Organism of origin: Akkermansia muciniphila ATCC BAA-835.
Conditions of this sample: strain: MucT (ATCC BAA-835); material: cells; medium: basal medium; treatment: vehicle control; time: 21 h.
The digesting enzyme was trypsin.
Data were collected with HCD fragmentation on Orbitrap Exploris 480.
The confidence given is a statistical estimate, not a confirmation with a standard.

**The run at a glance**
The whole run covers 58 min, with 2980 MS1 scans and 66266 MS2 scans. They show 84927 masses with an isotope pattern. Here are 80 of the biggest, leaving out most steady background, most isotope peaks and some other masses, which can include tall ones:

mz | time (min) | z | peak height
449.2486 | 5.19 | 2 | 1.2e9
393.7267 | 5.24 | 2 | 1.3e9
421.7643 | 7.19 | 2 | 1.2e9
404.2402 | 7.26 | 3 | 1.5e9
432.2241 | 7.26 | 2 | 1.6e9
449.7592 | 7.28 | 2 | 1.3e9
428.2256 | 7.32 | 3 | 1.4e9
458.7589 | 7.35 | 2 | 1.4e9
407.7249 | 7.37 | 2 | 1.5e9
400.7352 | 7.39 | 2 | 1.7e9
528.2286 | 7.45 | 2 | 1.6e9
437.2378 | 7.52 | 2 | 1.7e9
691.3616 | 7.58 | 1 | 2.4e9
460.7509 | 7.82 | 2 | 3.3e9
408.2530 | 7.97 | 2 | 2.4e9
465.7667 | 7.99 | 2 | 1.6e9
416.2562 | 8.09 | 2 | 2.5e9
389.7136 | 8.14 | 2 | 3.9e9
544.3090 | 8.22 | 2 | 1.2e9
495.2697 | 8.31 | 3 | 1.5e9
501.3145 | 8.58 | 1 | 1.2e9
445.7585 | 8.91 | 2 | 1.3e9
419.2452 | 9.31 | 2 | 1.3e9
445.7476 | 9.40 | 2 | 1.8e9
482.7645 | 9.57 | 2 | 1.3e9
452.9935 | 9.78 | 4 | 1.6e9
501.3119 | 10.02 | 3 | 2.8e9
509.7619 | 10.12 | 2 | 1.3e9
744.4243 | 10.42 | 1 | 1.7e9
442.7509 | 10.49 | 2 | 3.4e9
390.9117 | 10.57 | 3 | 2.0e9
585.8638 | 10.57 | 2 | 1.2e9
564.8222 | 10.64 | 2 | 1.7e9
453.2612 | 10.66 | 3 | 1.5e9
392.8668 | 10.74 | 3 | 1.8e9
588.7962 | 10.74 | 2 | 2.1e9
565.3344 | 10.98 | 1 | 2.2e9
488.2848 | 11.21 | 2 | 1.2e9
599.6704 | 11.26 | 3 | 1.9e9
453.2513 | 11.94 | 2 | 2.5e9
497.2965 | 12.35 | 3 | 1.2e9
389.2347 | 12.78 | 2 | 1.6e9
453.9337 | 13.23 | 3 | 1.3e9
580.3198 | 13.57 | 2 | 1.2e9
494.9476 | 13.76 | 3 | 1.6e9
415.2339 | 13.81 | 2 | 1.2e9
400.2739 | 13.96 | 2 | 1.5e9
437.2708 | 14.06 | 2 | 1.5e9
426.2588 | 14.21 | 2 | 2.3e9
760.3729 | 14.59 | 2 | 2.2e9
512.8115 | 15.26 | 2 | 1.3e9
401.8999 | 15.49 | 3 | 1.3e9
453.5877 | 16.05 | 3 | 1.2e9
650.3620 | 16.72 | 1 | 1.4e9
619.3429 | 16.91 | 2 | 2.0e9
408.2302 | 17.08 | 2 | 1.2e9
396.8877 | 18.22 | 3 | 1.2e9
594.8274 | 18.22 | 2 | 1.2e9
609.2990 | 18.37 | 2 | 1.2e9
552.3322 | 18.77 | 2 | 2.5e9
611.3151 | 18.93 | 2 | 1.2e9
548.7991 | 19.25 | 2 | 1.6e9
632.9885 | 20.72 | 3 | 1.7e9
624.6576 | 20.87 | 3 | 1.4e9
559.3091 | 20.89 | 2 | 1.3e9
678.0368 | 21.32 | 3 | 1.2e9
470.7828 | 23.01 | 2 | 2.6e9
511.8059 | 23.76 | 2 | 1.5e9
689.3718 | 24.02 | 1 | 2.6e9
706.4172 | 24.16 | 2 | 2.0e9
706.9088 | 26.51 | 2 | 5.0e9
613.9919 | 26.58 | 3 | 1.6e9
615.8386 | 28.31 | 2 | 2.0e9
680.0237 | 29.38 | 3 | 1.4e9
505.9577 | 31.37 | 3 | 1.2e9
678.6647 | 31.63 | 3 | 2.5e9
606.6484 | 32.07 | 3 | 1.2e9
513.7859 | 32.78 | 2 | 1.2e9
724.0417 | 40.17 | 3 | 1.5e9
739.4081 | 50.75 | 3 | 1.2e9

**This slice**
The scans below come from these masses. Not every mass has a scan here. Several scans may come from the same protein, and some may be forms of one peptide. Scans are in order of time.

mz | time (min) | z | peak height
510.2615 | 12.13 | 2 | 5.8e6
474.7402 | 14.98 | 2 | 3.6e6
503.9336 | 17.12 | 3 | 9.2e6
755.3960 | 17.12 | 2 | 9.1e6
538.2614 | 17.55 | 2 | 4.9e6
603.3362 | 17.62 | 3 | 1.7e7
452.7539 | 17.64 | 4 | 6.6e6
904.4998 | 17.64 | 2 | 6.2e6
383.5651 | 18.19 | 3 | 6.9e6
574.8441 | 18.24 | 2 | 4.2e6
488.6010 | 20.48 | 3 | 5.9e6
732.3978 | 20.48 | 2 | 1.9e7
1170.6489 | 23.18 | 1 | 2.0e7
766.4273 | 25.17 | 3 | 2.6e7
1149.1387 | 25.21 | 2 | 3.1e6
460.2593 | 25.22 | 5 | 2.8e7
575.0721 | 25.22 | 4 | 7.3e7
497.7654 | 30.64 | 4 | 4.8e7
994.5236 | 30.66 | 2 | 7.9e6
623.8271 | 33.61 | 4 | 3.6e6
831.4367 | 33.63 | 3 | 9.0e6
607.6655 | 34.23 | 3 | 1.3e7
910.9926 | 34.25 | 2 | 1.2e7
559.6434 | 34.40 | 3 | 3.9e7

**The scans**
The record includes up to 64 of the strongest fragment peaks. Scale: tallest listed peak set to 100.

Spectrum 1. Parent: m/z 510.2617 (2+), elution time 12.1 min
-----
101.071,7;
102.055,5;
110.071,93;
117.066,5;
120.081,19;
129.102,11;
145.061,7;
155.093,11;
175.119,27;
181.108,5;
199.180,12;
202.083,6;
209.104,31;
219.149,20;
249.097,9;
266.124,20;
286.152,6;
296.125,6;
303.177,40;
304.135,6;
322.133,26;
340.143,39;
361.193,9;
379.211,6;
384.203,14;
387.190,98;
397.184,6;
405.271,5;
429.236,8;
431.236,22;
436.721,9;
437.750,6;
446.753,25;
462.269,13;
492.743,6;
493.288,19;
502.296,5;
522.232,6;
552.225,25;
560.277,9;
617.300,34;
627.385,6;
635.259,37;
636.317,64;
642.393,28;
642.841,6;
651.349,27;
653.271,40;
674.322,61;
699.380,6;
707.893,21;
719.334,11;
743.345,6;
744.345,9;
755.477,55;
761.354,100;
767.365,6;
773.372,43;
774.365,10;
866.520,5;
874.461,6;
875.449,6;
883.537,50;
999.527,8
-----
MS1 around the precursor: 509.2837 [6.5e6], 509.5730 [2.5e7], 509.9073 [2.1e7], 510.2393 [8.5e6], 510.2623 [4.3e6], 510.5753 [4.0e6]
Putative peptide: FVHC[Propionamide]SLSR
Probability: 90%
Peak assignments: [(175.119, "y1"), (462.269, "y4"), (636.317, "y5"), (773.372, "y6"), (387.190, "y6++"), (436.721, "y7++"), (384.203, "b3"), (219.149, "a2"), (110.071, "imm(H)"), (120.081, "imm(F)")]

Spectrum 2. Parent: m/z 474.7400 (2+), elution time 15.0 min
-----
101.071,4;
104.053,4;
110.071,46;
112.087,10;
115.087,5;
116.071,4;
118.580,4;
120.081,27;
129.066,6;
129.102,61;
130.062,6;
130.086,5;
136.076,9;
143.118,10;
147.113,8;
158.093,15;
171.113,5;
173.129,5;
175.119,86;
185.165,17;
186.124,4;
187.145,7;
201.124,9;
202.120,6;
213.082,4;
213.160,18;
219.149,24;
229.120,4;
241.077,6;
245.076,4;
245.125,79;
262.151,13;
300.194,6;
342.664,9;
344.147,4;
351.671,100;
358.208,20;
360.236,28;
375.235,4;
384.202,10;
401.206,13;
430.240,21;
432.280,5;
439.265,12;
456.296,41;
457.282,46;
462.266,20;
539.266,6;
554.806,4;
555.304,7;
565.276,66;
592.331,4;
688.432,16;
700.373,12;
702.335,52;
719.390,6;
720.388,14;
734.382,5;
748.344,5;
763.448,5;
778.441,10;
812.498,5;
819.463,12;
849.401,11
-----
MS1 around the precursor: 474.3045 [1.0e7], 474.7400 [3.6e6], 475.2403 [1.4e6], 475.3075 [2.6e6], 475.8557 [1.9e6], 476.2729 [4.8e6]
Relative to scan 1, the neutral mass is about 71.04 Da lighter. Shared peaks include scan 1's b3, y1 and y4. Moved by the same mass, divided by the ion's charge: that scan's y5 to 565.276, y6 to 702.335, y6++ to 351.671, y7++ to 401.206.
Putative peptide: FVHCSLSR
Probability: 99%
Peak assignments: [(175.119, "y1"), (262.151, "y2"), (375.235, "y3"), (462.266, "y4"), (565.276, "y5"), (702.335, "y6"), (351.671, "y6++"), (401.206, "y7++"), (384.202, "b3"), (158.093, "y1-NH3"), (245.125, "y2-NH3"), (358.208, "y3-NH3"), (342.664, "y6-H2O++"), (219.149, "a2"), (173.129, "int. SL-CO"), (201.124, "int. SL"), (213.082, "int. HC-CO"), (241.077, "int. HC"), (110.071, "imm(H)"), (112.087, "imm(R-NH3)"), (120.081, "imm(F)")]

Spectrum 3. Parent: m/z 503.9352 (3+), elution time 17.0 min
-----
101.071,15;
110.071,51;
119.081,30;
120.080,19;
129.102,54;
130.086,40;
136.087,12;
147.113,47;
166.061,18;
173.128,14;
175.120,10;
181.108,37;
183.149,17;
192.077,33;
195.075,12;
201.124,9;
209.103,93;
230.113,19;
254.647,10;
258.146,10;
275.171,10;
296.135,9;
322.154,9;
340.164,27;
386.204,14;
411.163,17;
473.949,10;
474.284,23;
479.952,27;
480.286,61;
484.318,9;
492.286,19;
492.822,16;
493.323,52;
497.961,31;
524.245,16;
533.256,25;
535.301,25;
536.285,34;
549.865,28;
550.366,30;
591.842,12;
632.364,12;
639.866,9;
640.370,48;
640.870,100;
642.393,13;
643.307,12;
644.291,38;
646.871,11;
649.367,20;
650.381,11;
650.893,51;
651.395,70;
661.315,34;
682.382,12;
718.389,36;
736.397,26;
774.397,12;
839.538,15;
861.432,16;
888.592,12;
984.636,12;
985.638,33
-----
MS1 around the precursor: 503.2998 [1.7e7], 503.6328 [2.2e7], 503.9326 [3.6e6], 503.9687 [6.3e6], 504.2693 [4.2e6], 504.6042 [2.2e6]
Putative peptide: TTHPVISLQEEQK
Probability: 99%
Peak assignments: [(147.113, "y1"), (275.171, "y2"), (533.256, "y4"), (661.315, "y5"), (774.397, "y6"), (861.432, "y7"), (340.164, "b3"), (536.285, "b5"), (649.367, "b6"), (736.397, "b7"), (129.102, "y1-H2O"), (130.086, "y1-NH3"), (258.146, "y2-NH3"), (386.204, "y3-H2O"), (643.307, "y5-H2O"), (644.291, "y5-NH3"), (322.154, "b3-H2O"), (718.389, "b7-H2O"), (101.071, "imm(Q)"), (110.071, "imm(H)")]

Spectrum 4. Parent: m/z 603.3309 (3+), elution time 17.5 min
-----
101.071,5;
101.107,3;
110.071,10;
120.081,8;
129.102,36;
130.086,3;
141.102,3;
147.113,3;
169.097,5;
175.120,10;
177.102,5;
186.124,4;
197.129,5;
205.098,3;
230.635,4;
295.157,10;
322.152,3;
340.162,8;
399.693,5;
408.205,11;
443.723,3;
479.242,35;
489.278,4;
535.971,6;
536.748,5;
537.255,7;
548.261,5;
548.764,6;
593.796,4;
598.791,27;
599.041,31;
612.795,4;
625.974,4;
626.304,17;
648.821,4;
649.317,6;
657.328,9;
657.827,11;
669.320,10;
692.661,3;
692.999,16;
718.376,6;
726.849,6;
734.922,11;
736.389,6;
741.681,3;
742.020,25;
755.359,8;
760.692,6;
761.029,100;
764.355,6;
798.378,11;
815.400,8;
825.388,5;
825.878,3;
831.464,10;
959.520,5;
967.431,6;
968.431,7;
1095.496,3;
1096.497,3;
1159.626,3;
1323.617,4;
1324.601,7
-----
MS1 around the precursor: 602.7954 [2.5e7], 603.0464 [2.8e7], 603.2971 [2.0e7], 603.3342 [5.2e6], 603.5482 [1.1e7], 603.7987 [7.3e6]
Relative to scan 3, this peptide measures about 298.19 Da heavier. Shared peaks include that scan's b3, b7 and y1. Shifted by that mass: scan 3's y5 to 959.520 (y8 here), y7 to 1159.626 (y10 here).
Putative peptide: TTHPVISLQEEQKGIK
Probability: 90%
Peak assignments: [(147.113, "y1"), (831.464, "y7"), (959.520, "y8"), (1159.626, "y10"), (734.922, "y13++"), (535.971, "y14+++"), (340.162, "b3"), (736.389, "b7"), (489.278, "b9++"), (129.102, "y1-H2O"), (130.086, "y1-NH3"), (322.152, "b3-H2O"), (718.376, "b7-H2O"), (101.071, "imm(Q)"), (101.107, "imm(K)"), (110.071, "imm(H)")]

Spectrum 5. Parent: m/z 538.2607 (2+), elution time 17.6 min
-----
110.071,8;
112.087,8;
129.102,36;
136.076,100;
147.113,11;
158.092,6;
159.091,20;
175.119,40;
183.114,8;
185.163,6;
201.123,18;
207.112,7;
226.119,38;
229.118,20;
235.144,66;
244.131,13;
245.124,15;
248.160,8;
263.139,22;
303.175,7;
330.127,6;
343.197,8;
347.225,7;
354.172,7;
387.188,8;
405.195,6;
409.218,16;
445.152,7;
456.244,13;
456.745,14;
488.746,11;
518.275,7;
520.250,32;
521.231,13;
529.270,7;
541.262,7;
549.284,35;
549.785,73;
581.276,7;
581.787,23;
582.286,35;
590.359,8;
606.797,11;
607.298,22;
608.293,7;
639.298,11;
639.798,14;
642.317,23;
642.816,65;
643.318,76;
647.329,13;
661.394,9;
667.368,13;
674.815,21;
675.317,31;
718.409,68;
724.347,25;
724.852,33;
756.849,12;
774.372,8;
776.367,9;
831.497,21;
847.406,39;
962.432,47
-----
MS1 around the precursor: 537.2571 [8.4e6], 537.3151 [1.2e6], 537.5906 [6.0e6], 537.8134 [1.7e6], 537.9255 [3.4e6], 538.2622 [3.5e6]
Putative peptide: IDAEEIEEK
Probability: 90%
Peak assignments: [(147.113, "y1"), (405.195, "y3"), (518.275, "y4"), (647.329, "y5"), (776.367, "y6"), (847.406, "y7"), (962.432, "y8"), (229.118, "b2"), (129.102, "y1-H2O"), (387.188, "y3-H2O"), (201.123, "a2")]

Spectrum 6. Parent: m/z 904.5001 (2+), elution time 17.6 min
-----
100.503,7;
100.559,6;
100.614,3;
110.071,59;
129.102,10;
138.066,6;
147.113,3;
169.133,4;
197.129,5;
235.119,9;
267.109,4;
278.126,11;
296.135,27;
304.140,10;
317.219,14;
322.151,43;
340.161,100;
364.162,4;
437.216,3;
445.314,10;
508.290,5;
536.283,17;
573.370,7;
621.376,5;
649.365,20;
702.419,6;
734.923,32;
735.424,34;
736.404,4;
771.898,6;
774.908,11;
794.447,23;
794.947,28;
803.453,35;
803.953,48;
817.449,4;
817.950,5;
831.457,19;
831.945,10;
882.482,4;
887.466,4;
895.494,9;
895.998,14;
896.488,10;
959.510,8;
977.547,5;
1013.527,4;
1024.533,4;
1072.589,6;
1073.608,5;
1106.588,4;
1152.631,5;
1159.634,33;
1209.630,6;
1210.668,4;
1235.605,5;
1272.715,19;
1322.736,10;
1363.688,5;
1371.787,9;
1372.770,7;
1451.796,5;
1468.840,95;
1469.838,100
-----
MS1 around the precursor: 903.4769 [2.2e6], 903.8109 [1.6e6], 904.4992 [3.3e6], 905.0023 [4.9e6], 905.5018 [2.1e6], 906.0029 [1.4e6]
Same neutral mass as scan 4, in a different charge state and at about the same time. The peaks in common include scan 4's b3, b7, y1, y7, y8, y10 and y13++.
Putative peptide: TTHPVISLQEEQKGIK
Probability: 99%
Peak assignments: [(147.113, "y1"), (317.219, "y3"), (445.314, "y4"), (573.370, "y5"), (702.419, "y6"), (831.457, "y7"), (959.510, "y8"), (1159.634, "y10"), (1272.715, "y11"), (1371.787, "y12"), (1468.840, "y13"), (734.923, "y13++"), (803.453, "y14++"), (340.161, "b3"), (437.216, "b4"), (536.283, "b5"), (649.365, "b6"), (736.404, "b7"), (977.547, "b9"), (1106.588, "b10"), (1363.688, "b12"), (774.908, "b14++"), (129.102, "y1-H2O"), (1451.796, "y13-NH3"), (794.447, "y14-H2O++"), (794.947, "y14-NH3++"), (322.151, "b3-H2O"), (508.290, "a5"), (621.376, "a6"), (895.494, "precursor-H2O++"), (169.133, "int. PV-CO"), (197.129, "int. PV"), (235.119, "int. HP"), (110.071, "imm(H)"), (735.424, "y13++ 13C"), (803.953, "y14++ 13C"), (895.998, "precursor-H2O++ 13C"), (1469.838, "y13 13C")]

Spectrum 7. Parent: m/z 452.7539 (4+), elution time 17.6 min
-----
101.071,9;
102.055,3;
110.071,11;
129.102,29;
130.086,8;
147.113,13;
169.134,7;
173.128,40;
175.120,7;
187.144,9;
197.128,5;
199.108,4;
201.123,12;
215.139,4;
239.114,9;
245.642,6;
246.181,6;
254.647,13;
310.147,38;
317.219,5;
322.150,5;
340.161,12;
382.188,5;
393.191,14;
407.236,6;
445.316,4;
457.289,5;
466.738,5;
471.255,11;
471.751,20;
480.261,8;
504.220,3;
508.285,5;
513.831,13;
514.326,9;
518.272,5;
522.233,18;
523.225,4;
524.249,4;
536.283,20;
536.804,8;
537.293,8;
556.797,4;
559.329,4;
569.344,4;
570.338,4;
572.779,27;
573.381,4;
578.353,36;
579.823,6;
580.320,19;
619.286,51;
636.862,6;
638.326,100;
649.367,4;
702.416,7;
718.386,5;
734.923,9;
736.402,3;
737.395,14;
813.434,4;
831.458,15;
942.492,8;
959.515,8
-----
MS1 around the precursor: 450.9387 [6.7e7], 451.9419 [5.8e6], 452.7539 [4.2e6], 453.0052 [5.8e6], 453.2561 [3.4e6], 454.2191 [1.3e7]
Same neutral mass as scan 6, at another charge and at about the same time. The peaks in common include scan 6's b7, y1, y3, y4, y6, y7, y8 and y13++.
Putative peptide: TTHPVISLQEEQKGIK
Probability: 99%
Peak assignments: [(147.113, "y1"), (317.219, "y3"), (445.316, "y4"), (702.416, "y6"), (831.458, "y7"), (959.515, "y8"), (480.261, "y8++"), (536.804, "y9++"), (580.320, "y10++"), (636.862, "y11++"), (734.923, "y13++"), (340.161, "b3"), (536.283, "b5"), (649.367, "b6"), (736.402, "b7"), (129.102, "y1-H2O"), (130.086, "y1-NH3"), (942.492, "y8-NH3"), (471.255, "y8-H2O++"), (471.751, "y8-NH3++"), (322.150, "b3-H2O"), (518.272, "b5-H2O"), (718.386, "b7-H2O"), (737.395, "b13-H2O++"), (508.285, "a5"), (101.071, "imm(Q)"), (102.055, "imm(E)"), (110.071, "imm(H)")]

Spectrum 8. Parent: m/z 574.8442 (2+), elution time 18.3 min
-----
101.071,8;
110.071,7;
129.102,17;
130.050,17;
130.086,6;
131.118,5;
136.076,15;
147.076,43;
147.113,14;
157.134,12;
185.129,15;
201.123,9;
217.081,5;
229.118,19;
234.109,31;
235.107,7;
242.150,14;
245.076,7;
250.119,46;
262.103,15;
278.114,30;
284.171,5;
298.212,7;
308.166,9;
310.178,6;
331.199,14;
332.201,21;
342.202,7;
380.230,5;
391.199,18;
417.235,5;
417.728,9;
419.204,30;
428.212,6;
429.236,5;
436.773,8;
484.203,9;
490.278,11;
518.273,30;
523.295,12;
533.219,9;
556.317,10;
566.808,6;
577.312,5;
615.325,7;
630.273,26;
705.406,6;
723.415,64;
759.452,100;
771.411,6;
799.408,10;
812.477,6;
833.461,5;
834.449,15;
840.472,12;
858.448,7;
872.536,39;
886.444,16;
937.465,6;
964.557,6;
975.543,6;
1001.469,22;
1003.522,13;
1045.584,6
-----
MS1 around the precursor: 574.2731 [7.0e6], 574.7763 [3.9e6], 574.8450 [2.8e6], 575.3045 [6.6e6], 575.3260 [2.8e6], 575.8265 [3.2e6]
Putative peptide: ALIQPGTLAHK
Probability: 99%
Peak assignments: [(147.113, "y1"), (284.171, "y2"), (723.415, "y7"), (964.557, "y9"), (185.129, "b2"), (298.212, "b3"), (129.102, "y1-H2O"), (130.086, "y1-NH3"), (705.406, "y7-H2O"), (833.461, "y8-H2O"), (834.449, "y8-NH3"), (417.235, "y8-H2O++"), (417.728, "y8-NH3++"), (157.134, "a2"), (101.071, "imm(Q)"), (110.071, "imm(H)")]
Probably co-isolated: DFRVPPSSDQ [z=2] - y1 147.076, y2 262.103, b3 419.204, b4 518.273, y5 533.219, b5 615.325, y6 630.273, b7 799.408, b8 886.444, b9 1001.469

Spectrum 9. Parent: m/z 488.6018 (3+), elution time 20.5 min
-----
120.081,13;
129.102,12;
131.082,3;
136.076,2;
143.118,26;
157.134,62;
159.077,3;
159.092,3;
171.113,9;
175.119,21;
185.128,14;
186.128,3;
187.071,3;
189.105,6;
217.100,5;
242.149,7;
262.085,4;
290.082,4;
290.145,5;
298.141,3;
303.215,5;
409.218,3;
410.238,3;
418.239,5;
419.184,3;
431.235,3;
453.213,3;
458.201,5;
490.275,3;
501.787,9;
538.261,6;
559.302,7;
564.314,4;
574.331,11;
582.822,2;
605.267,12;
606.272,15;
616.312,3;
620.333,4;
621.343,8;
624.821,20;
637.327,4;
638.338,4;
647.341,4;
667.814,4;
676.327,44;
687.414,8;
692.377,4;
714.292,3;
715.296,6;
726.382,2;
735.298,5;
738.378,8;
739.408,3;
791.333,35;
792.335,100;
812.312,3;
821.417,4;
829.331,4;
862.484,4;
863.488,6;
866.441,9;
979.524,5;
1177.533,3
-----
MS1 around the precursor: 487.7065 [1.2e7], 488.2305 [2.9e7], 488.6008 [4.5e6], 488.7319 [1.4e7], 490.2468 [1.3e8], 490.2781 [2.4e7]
Putative peptide: GIEGKIQTVEYAR
Probability: 99%
Peak assignments: [(175.119, "y1"), (409.218, "y3"), (538.261, "y4"), (637.327, "y5"), (738.378, "y6"), (866.441, "y7"), (979.524, "y8"), (582.822, "y10++"), (647.341, "y11++"), (171.113, "b2"), (638.338, "y11-H2O++"), (143.118, "a2"), (136.076, "imm(Y)")]

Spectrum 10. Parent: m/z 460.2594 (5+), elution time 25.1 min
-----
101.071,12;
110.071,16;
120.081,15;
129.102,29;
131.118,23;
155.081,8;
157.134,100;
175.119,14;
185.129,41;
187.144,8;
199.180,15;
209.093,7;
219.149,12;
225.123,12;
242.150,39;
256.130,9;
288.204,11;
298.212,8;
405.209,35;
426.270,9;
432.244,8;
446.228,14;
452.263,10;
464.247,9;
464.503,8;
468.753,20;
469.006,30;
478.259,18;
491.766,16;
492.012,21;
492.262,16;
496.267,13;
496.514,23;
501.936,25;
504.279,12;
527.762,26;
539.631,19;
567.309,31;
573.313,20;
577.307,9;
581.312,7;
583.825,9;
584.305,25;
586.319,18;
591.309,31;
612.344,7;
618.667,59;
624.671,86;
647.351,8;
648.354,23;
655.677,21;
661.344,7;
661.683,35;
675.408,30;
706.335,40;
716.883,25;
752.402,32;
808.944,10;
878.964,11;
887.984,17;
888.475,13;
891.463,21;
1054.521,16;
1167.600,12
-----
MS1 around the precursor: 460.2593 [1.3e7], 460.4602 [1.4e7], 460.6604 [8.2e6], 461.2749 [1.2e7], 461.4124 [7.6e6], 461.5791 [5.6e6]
Putative peptide: ALIQPGTLAHKLYGKDSVTER
Probability: 99%
Peak assignments: [(175.119, "y1"), (405.209, "y3"), (504.279, "y4"), (591.309, "y5"), (706.335, "y6"), (891.463, "y8"), (446.228, "y8++"), (1054.521, "y9"), (527.762, "y9++"), (1167.600, "y10"), (584.305, "y10++"), (648.354, "y11++"), (716.883, "y12++"), (478.259, "y12+++"), (752.402, "y13++"), (501.936, "y13+++"), (808.944, "y14++"), (539.631, "y14+++"), (573.313, "y15+++"), (887.984, "y16++"), (624.671, "y17+++"), (185.129, "b2"), (298.212, "b3"), (426.270, "b4"), (878.964, "y16-H2O++"), (157.134, "a2"), (155.081, "int. PG"), (242.150, "int. IQ"), (256.130, "int. PGT"), (577.307, "int. PGTLAH"), (101.071, "imm(Q)"), (110.071, "imm(H)")]

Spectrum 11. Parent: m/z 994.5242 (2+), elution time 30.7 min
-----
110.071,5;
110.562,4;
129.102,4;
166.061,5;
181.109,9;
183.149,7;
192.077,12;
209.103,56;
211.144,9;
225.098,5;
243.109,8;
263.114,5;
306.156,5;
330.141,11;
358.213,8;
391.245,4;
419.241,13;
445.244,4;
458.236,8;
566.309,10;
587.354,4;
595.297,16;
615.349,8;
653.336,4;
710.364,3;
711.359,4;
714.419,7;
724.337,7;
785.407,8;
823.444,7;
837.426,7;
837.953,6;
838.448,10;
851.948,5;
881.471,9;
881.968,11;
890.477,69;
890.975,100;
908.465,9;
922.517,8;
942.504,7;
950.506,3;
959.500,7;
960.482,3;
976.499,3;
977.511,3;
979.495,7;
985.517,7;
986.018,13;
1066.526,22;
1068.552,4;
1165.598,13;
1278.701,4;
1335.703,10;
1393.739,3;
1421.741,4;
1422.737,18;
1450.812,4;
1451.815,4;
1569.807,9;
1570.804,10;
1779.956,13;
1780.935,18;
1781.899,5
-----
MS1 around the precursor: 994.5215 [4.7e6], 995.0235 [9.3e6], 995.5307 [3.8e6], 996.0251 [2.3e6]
Putative peptide: AHPLFSGLVSAALEHKSHS
Probability: 99%
Peak assignments: [(243.109, "y2"), (330.141, "y3"), (458.236, "y4"), (595.297, "y5"), (724.337, "y6"), (837.426, "y7"), (908.465, "y8"), (979.495, "y9"), (1066.526, "y10"), (1165.598, "y11"), (1335.703, "y13"), (1422.737, "y14"), (1569.807, "y15"), (785.407, "y15++"), (1779.956, "y17"), (890.477, "y17++"), (209.103, "b2"), (306.156, "b3"), (419.241, "b4"), (566.309, "b5"), (653.336, "b6"), (710.364, "b7"), (823.444, "b8"), (922.517, "b9"), (1393.739, "b14"), (225.098, "y2-H2O"), (881.471, "y17-H2O++"), (881.968, "y17-NH3++"), (181.109, "a2"), (391.245, "a4"), (985.517, "precursor-H2O++"), (986.018, "precursor-NH3++"), (183.149, "int. PL-CO"), (211.144, "int. PL"), (358.213, "int. PLF"), (445.244, "int. PLFS"), (615.349, "int. PLFSGL"), (110.071, "imm(H)"), (890.975, "y17++ 13C"), (1570.804, "y15 13C")]

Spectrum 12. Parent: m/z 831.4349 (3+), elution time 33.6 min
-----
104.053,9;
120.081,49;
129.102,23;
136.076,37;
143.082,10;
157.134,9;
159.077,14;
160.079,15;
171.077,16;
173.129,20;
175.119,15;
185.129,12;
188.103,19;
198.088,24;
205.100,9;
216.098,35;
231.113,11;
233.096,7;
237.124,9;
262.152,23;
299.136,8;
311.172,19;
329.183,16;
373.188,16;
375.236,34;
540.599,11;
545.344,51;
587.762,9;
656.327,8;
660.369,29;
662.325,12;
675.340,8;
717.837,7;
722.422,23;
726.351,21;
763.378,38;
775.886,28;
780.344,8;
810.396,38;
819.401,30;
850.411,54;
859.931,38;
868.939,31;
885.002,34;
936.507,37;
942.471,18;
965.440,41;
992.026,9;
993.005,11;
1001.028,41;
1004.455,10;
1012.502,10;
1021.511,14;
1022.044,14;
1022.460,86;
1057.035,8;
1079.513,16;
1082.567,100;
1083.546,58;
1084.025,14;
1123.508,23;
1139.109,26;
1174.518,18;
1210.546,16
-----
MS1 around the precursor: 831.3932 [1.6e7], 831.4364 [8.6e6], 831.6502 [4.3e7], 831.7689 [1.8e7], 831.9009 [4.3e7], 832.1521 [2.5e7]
Putative peptide: NTIYECPLDLSQDKIDRIVTR
Probability: 90%
Peak assignments: [(175.119, "y1"), (375.236, "y3"), (722.422, "y12++"), (885.002, "y15++"), (936.507, "y16++"), (1001.028, "y17++"), (1082.567, "y18++"), (1139.109, "y19++"), (216.098, "b2"), (329.183, "b3"), (992.026, "y17-H2O++"), (198.088, "b2-H2O"), (311.172, "b3-H2O"), (188.103, "a2"), (136.076, "imm(Y)")]

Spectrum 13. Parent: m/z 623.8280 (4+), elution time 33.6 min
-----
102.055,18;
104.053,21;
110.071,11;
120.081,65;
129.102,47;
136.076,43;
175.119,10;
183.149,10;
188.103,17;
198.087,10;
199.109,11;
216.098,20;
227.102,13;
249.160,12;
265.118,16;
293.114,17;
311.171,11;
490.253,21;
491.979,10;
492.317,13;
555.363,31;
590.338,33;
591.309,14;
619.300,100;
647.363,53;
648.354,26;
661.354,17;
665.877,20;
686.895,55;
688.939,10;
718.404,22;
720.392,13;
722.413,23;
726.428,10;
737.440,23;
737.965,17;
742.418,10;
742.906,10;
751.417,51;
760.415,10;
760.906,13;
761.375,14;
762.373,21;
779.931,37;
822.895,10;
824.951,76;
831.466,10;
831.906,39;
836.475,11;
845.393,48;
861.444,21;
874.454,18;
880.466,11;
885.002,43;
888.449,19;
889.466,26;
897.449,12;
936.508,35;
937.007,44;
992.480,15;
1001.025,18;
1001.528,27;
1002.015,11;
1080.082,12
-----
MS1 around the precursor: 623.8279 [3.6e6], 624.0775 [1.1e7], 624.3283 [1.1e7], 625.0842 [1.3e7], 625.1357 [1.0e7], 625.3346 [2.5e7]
Same neutral mass as scan 12, in a different charge state and at about the same time. Recurring here: scan 12's b2, y1, y12++, y15++, y16++ and y17++.
Putative peptide: NTIYECPLDLSQDKIDRIVTR
Probability: 90%
Peak assignments: [(175.119, "y1"), (665.877, "y11++"), (722.413, "y12++"), (779.931, "y13++"), (836.475, "y14++"), (885.002, "y15++"), (590.338, "y15+++"), (936.508, "y16++"), (1001.025, "y17++"), (216.098, "b2"), (742.418, "y6-NH3"), (198.087, "b2-H2O"), (311.171, "b3-H2O"), (188.103, "a2"), (102.055, "imm(E)"), (136.076, "imm(Y)"), (937.007, "y16++ 13C"), (1001.528, "y17++ 13C")]

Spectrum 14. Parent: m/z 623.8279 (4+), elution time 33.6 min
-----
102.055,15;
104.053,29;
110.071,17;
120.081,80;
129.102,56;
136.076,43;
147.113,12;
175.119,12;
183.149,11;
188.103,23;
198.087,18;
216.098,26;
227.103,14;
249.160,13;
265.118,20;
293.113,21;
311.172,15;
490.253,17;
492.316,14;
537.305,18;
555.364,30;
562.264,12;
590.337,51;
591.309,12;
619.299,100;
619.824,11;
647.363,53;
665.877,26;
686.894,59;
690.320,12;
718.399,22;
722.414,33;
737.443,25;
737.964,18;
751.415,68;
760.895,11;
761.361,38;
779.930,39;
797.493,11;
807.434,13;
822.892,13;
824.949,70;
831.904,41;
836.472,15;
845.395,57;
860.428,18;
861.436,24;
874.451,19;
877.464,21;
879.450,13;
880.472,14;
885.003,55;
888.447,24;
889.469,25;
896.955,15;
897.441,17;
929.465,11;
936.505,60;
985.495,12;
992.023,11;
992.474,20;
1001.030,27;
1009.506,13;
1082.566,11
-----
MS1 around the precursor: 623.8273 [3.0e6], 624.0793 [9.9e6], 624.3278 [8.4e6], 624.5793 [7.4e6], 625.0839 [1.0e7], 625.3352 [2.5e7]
The same neutral mass as scan 12, at another charge and at about the same time. Recurring here: scan 12's b2, y1, y12++, y15++, y16++, y17++ and y18++.
Putative peptide: NTIYECPLDLSQDKIDRIVTR
Probability: 99%
Peak assignments: [(175.119, "y1"), (665.877, "y11++"), (722.414, "y12++"), (779.930, "y13++"), (836.472, "y14++"), (885.003, "y15++"), (590.337, "y15+++"), (936.505, "y16++"), (1001.030, "y17++"), (1082.566, "y18++"), (216.098, "b2"), (992.023, "y17-H2O++"), (198.087, "b2-H2O"), (311.172, "b3-H2O"), (188.103, "a2"), (102.055, "imm(E)"), (136.076, "imm(Y)")]

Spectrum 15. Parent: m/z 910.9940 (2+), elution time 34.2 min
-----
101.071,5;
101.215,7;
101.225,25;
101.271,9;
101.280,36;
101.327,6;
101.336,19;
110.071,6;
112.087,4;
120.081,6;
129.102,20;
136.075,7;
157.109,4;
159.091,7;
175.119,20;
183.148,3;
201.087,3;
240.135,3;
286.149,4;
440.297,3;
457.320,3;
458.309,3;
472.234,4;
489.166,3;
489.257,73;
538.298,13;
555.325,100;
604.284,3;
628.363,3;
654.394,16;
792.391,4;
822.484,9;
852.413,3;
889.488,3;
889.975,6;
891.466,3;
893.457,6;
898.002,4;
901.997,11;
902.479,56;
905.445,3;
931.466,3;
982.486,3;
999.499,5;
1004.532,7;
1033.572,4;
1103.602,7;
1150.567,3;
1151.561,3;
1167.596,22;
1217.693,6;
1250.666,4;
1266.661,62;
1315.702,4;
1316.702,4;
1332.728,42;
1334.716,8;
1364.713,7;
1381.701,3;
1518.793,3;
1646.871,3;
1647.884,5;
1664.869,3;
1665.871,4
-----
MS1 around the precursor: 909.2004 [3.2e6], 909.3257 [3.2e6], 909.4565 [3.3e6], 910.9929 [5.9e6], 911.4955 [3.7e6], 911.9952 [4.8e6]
Putative peptide: RLGLDVPAPNLADWQR
Probability: 99%
Peak assignments: [(175.119, "y1"), (489.257, "y3"), (604.284, "y4"), (999.499, "y8"), (1167.596, "y10"), (1266.661, "y11"), (1381.701, "y12"), (1664.869, "y15"), (440.297, "b4"), (555.325, "b5"), (654.394, "b6"), (822.484, "b8"), (1033.572, "b10"), (1217.693, "b12"), (1332.728, "b13"), (1518.793, "b14"), (1646.871, "b15"), (157.109, "y1-H2O"), (286.149, "y2-NH3"), (472.234, "y3-NH3"), (982.486, "y8-NH3"), (1150.567, "y10-NH3"), (538.298, "b5-NH3"), (1315.702, "b13-NH3"), (901.997, "precursor-H2O++"), (902.479, "precursor-NH3++"), (101.071, "imm(Q)"), (112.087, "imm(R-NH3)"), (159.091, "imm(W)"), (1151.561, "y10-NH3 13C"), (1316.702, "b13-NH3 13C"), (1647.884, "b15 13C"), (1665.871, "y15 13C")]

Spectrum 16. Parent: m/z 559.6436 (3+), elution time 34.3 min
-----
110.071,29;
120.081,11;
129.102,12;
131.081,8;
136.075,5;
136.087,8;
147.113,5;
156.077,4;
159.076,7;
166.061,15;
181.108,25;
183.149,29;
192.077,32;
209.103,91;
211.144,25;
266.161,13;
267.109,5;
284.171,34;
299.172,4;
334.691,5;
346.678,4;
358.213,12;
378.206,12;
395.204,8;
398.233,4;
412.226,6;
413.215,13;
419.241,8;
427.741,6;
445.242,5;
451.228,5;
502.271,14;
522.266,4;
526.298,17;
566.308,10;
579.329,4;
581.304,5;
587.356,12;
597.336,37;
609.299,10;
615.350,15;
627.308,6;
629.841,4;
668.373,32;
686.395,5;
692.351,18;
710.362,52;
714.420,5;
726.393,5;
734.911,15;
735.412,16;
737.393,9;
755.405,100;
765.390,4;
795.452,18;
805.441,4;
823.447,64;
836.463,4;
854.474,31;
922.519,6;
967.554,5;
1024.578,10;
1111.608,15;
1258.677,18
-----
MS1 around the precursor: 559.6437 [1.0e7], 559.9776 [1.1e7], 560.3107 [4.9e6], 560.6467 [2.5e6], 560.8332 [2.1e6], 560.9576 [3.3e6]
Against scan 11, the neutral mass is about 311.12 Da lighter. Shared peaks include that scan's b2, b4, b5, b7, b8 and b9. Moved by the same mass: scan 11's y4 to 147.113 (y1 here), y5 to 284.171 (y2 here), y6 to 413.215 (y3 here), y7 to 526.298 (y4 here), y8 to 597.336 (y5 here).
Putative peptide: AHPLFSGLVSAALEHK
Probability: 99%
Peak assignments: [(147.113, "y1"), (284.171, "y2"), (413.215, "y3"), (526.298, "y4"), (597.336, "y5"), (299.172, "y5++"), (668.373, "y6"), (334.691, "y6++"), (755.405, "y7"), (378.206, "y7++"), (854.474, "y8"), (427.741, "y8++"), (967.554, "y9"), (1024.578, "y10"), (1111.608, "y11"), (1258.677, "y12"), (629.841, "y12++"), (734.911, "y14++"), (209.103, "b2"), (419.241, "b4"), (566.308, "b5"), (710.362, "b7"), (823.447, "b8"), (412.226, "b8++"), (922.519, "b9"), (129.102, "y1-H2O"), (266.161, "y2-H2O"), (395.204, "y3-H2O"), (579.329, "y5-H2O"), (737.393, "y7-H2O"), (836.463, "y8-H2O"), (726.393, "y14-NH3++"), (692.351, "b7-H2O"), (346.678, "b7-H2O++"), (805.441, "b8-H2O"), (181.108, "a2"), (795.452, "a8"), (131.081, "int. SA-CO"), (159.076, "int. SA"), (183.149, "int. PL-CO"), (211.144, "int. PL"), (267.109, "int. EH"), (358.213, "int. PLF"), (445.242, "int. PLFS"), (451.228, "int. ALEH"), (615.350, "int. PLFSGL"), (110.071, "imm(H)"), (120.081, "imm(F)"), (735.412, "y14++ 13C")]

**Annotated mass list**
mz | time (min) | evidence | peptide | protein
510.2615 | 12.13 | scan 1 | FVHC[Propionamide]SLSR | pyrG
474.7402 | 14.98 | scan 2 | FVHCSLSR | pyrG
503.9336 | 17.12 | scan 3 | TTHPVISLQEEQK | pyrG
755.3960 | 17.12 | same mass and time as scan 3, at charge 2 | TTHPVISLQEEQK | pyrG
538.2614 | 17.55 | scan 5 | IDAEEIEEK | pyrG
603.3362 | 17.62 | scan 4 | TTHPVISLQEEQKGIK | pyrG
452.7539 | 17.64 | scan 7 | TTHPVISLQEEQKGIK | pyrG
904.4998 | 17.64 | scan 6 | TTHPVISLQEEQKGIK | pyrG
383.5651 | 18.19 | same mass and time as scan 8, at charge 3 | ALIQPGTLAHK | pyrG
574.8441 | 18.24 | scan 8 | ALIQPGTLAHK | pyrG
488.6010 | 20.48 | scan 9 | GIEGKIQTVEYAR | pyrG
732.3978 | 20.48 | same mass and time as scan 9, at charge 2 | GIEGKIQTVEYAR | pyrG
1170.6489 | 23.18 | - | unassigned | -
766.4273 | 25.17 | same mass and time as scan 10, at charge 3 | ALIQPGTLAHKLYGKDSVTER | pyrG
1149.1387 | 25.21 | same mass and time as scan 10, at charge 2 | ALIQPGTLAHKLYGKDSVTER | pyrG
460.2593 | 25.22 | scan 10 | ALIQPGTLAHKLYGKDSVTER | pyrG
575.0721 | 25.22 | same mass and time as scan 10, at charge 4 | ALIQPGTLAHKLYGKDSVTER | pyrG
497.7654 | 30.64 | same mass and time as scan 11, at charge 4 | AHPLFSGLVSAALEHKSHS | pyrG
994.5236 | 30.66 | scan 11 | AHPLFSGLVSAALEHKSHS | pyrG
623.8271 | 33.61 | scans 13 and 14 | NTIYECPLDLSQDKIDRIVTR | pyrG
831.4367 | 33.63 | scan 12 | NTIYECPLDLSQDKIDRIVTR | pyrG
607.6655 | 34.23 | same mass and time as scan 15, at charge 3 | RLGLDVPAPNLADWQR | pyrG
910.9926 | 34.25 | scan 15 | RLGLDVPAPNLADWQR | pyrG
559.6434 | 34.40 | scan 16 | AHPLFSGLVSAALEHK | pyrG

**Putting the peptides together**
- Scans 1, 2, 3, 4, 5, 6, 7, 8, 9, 10, 11, 12, 13, 14, 15 and 16: 11 peptides of CTP synthase (pyrG, B2ULX0). These scans cover residues 77-84, 243-279, 329-337, 359-371, 410-425, 438-458 and 517-535 of its 535 residues.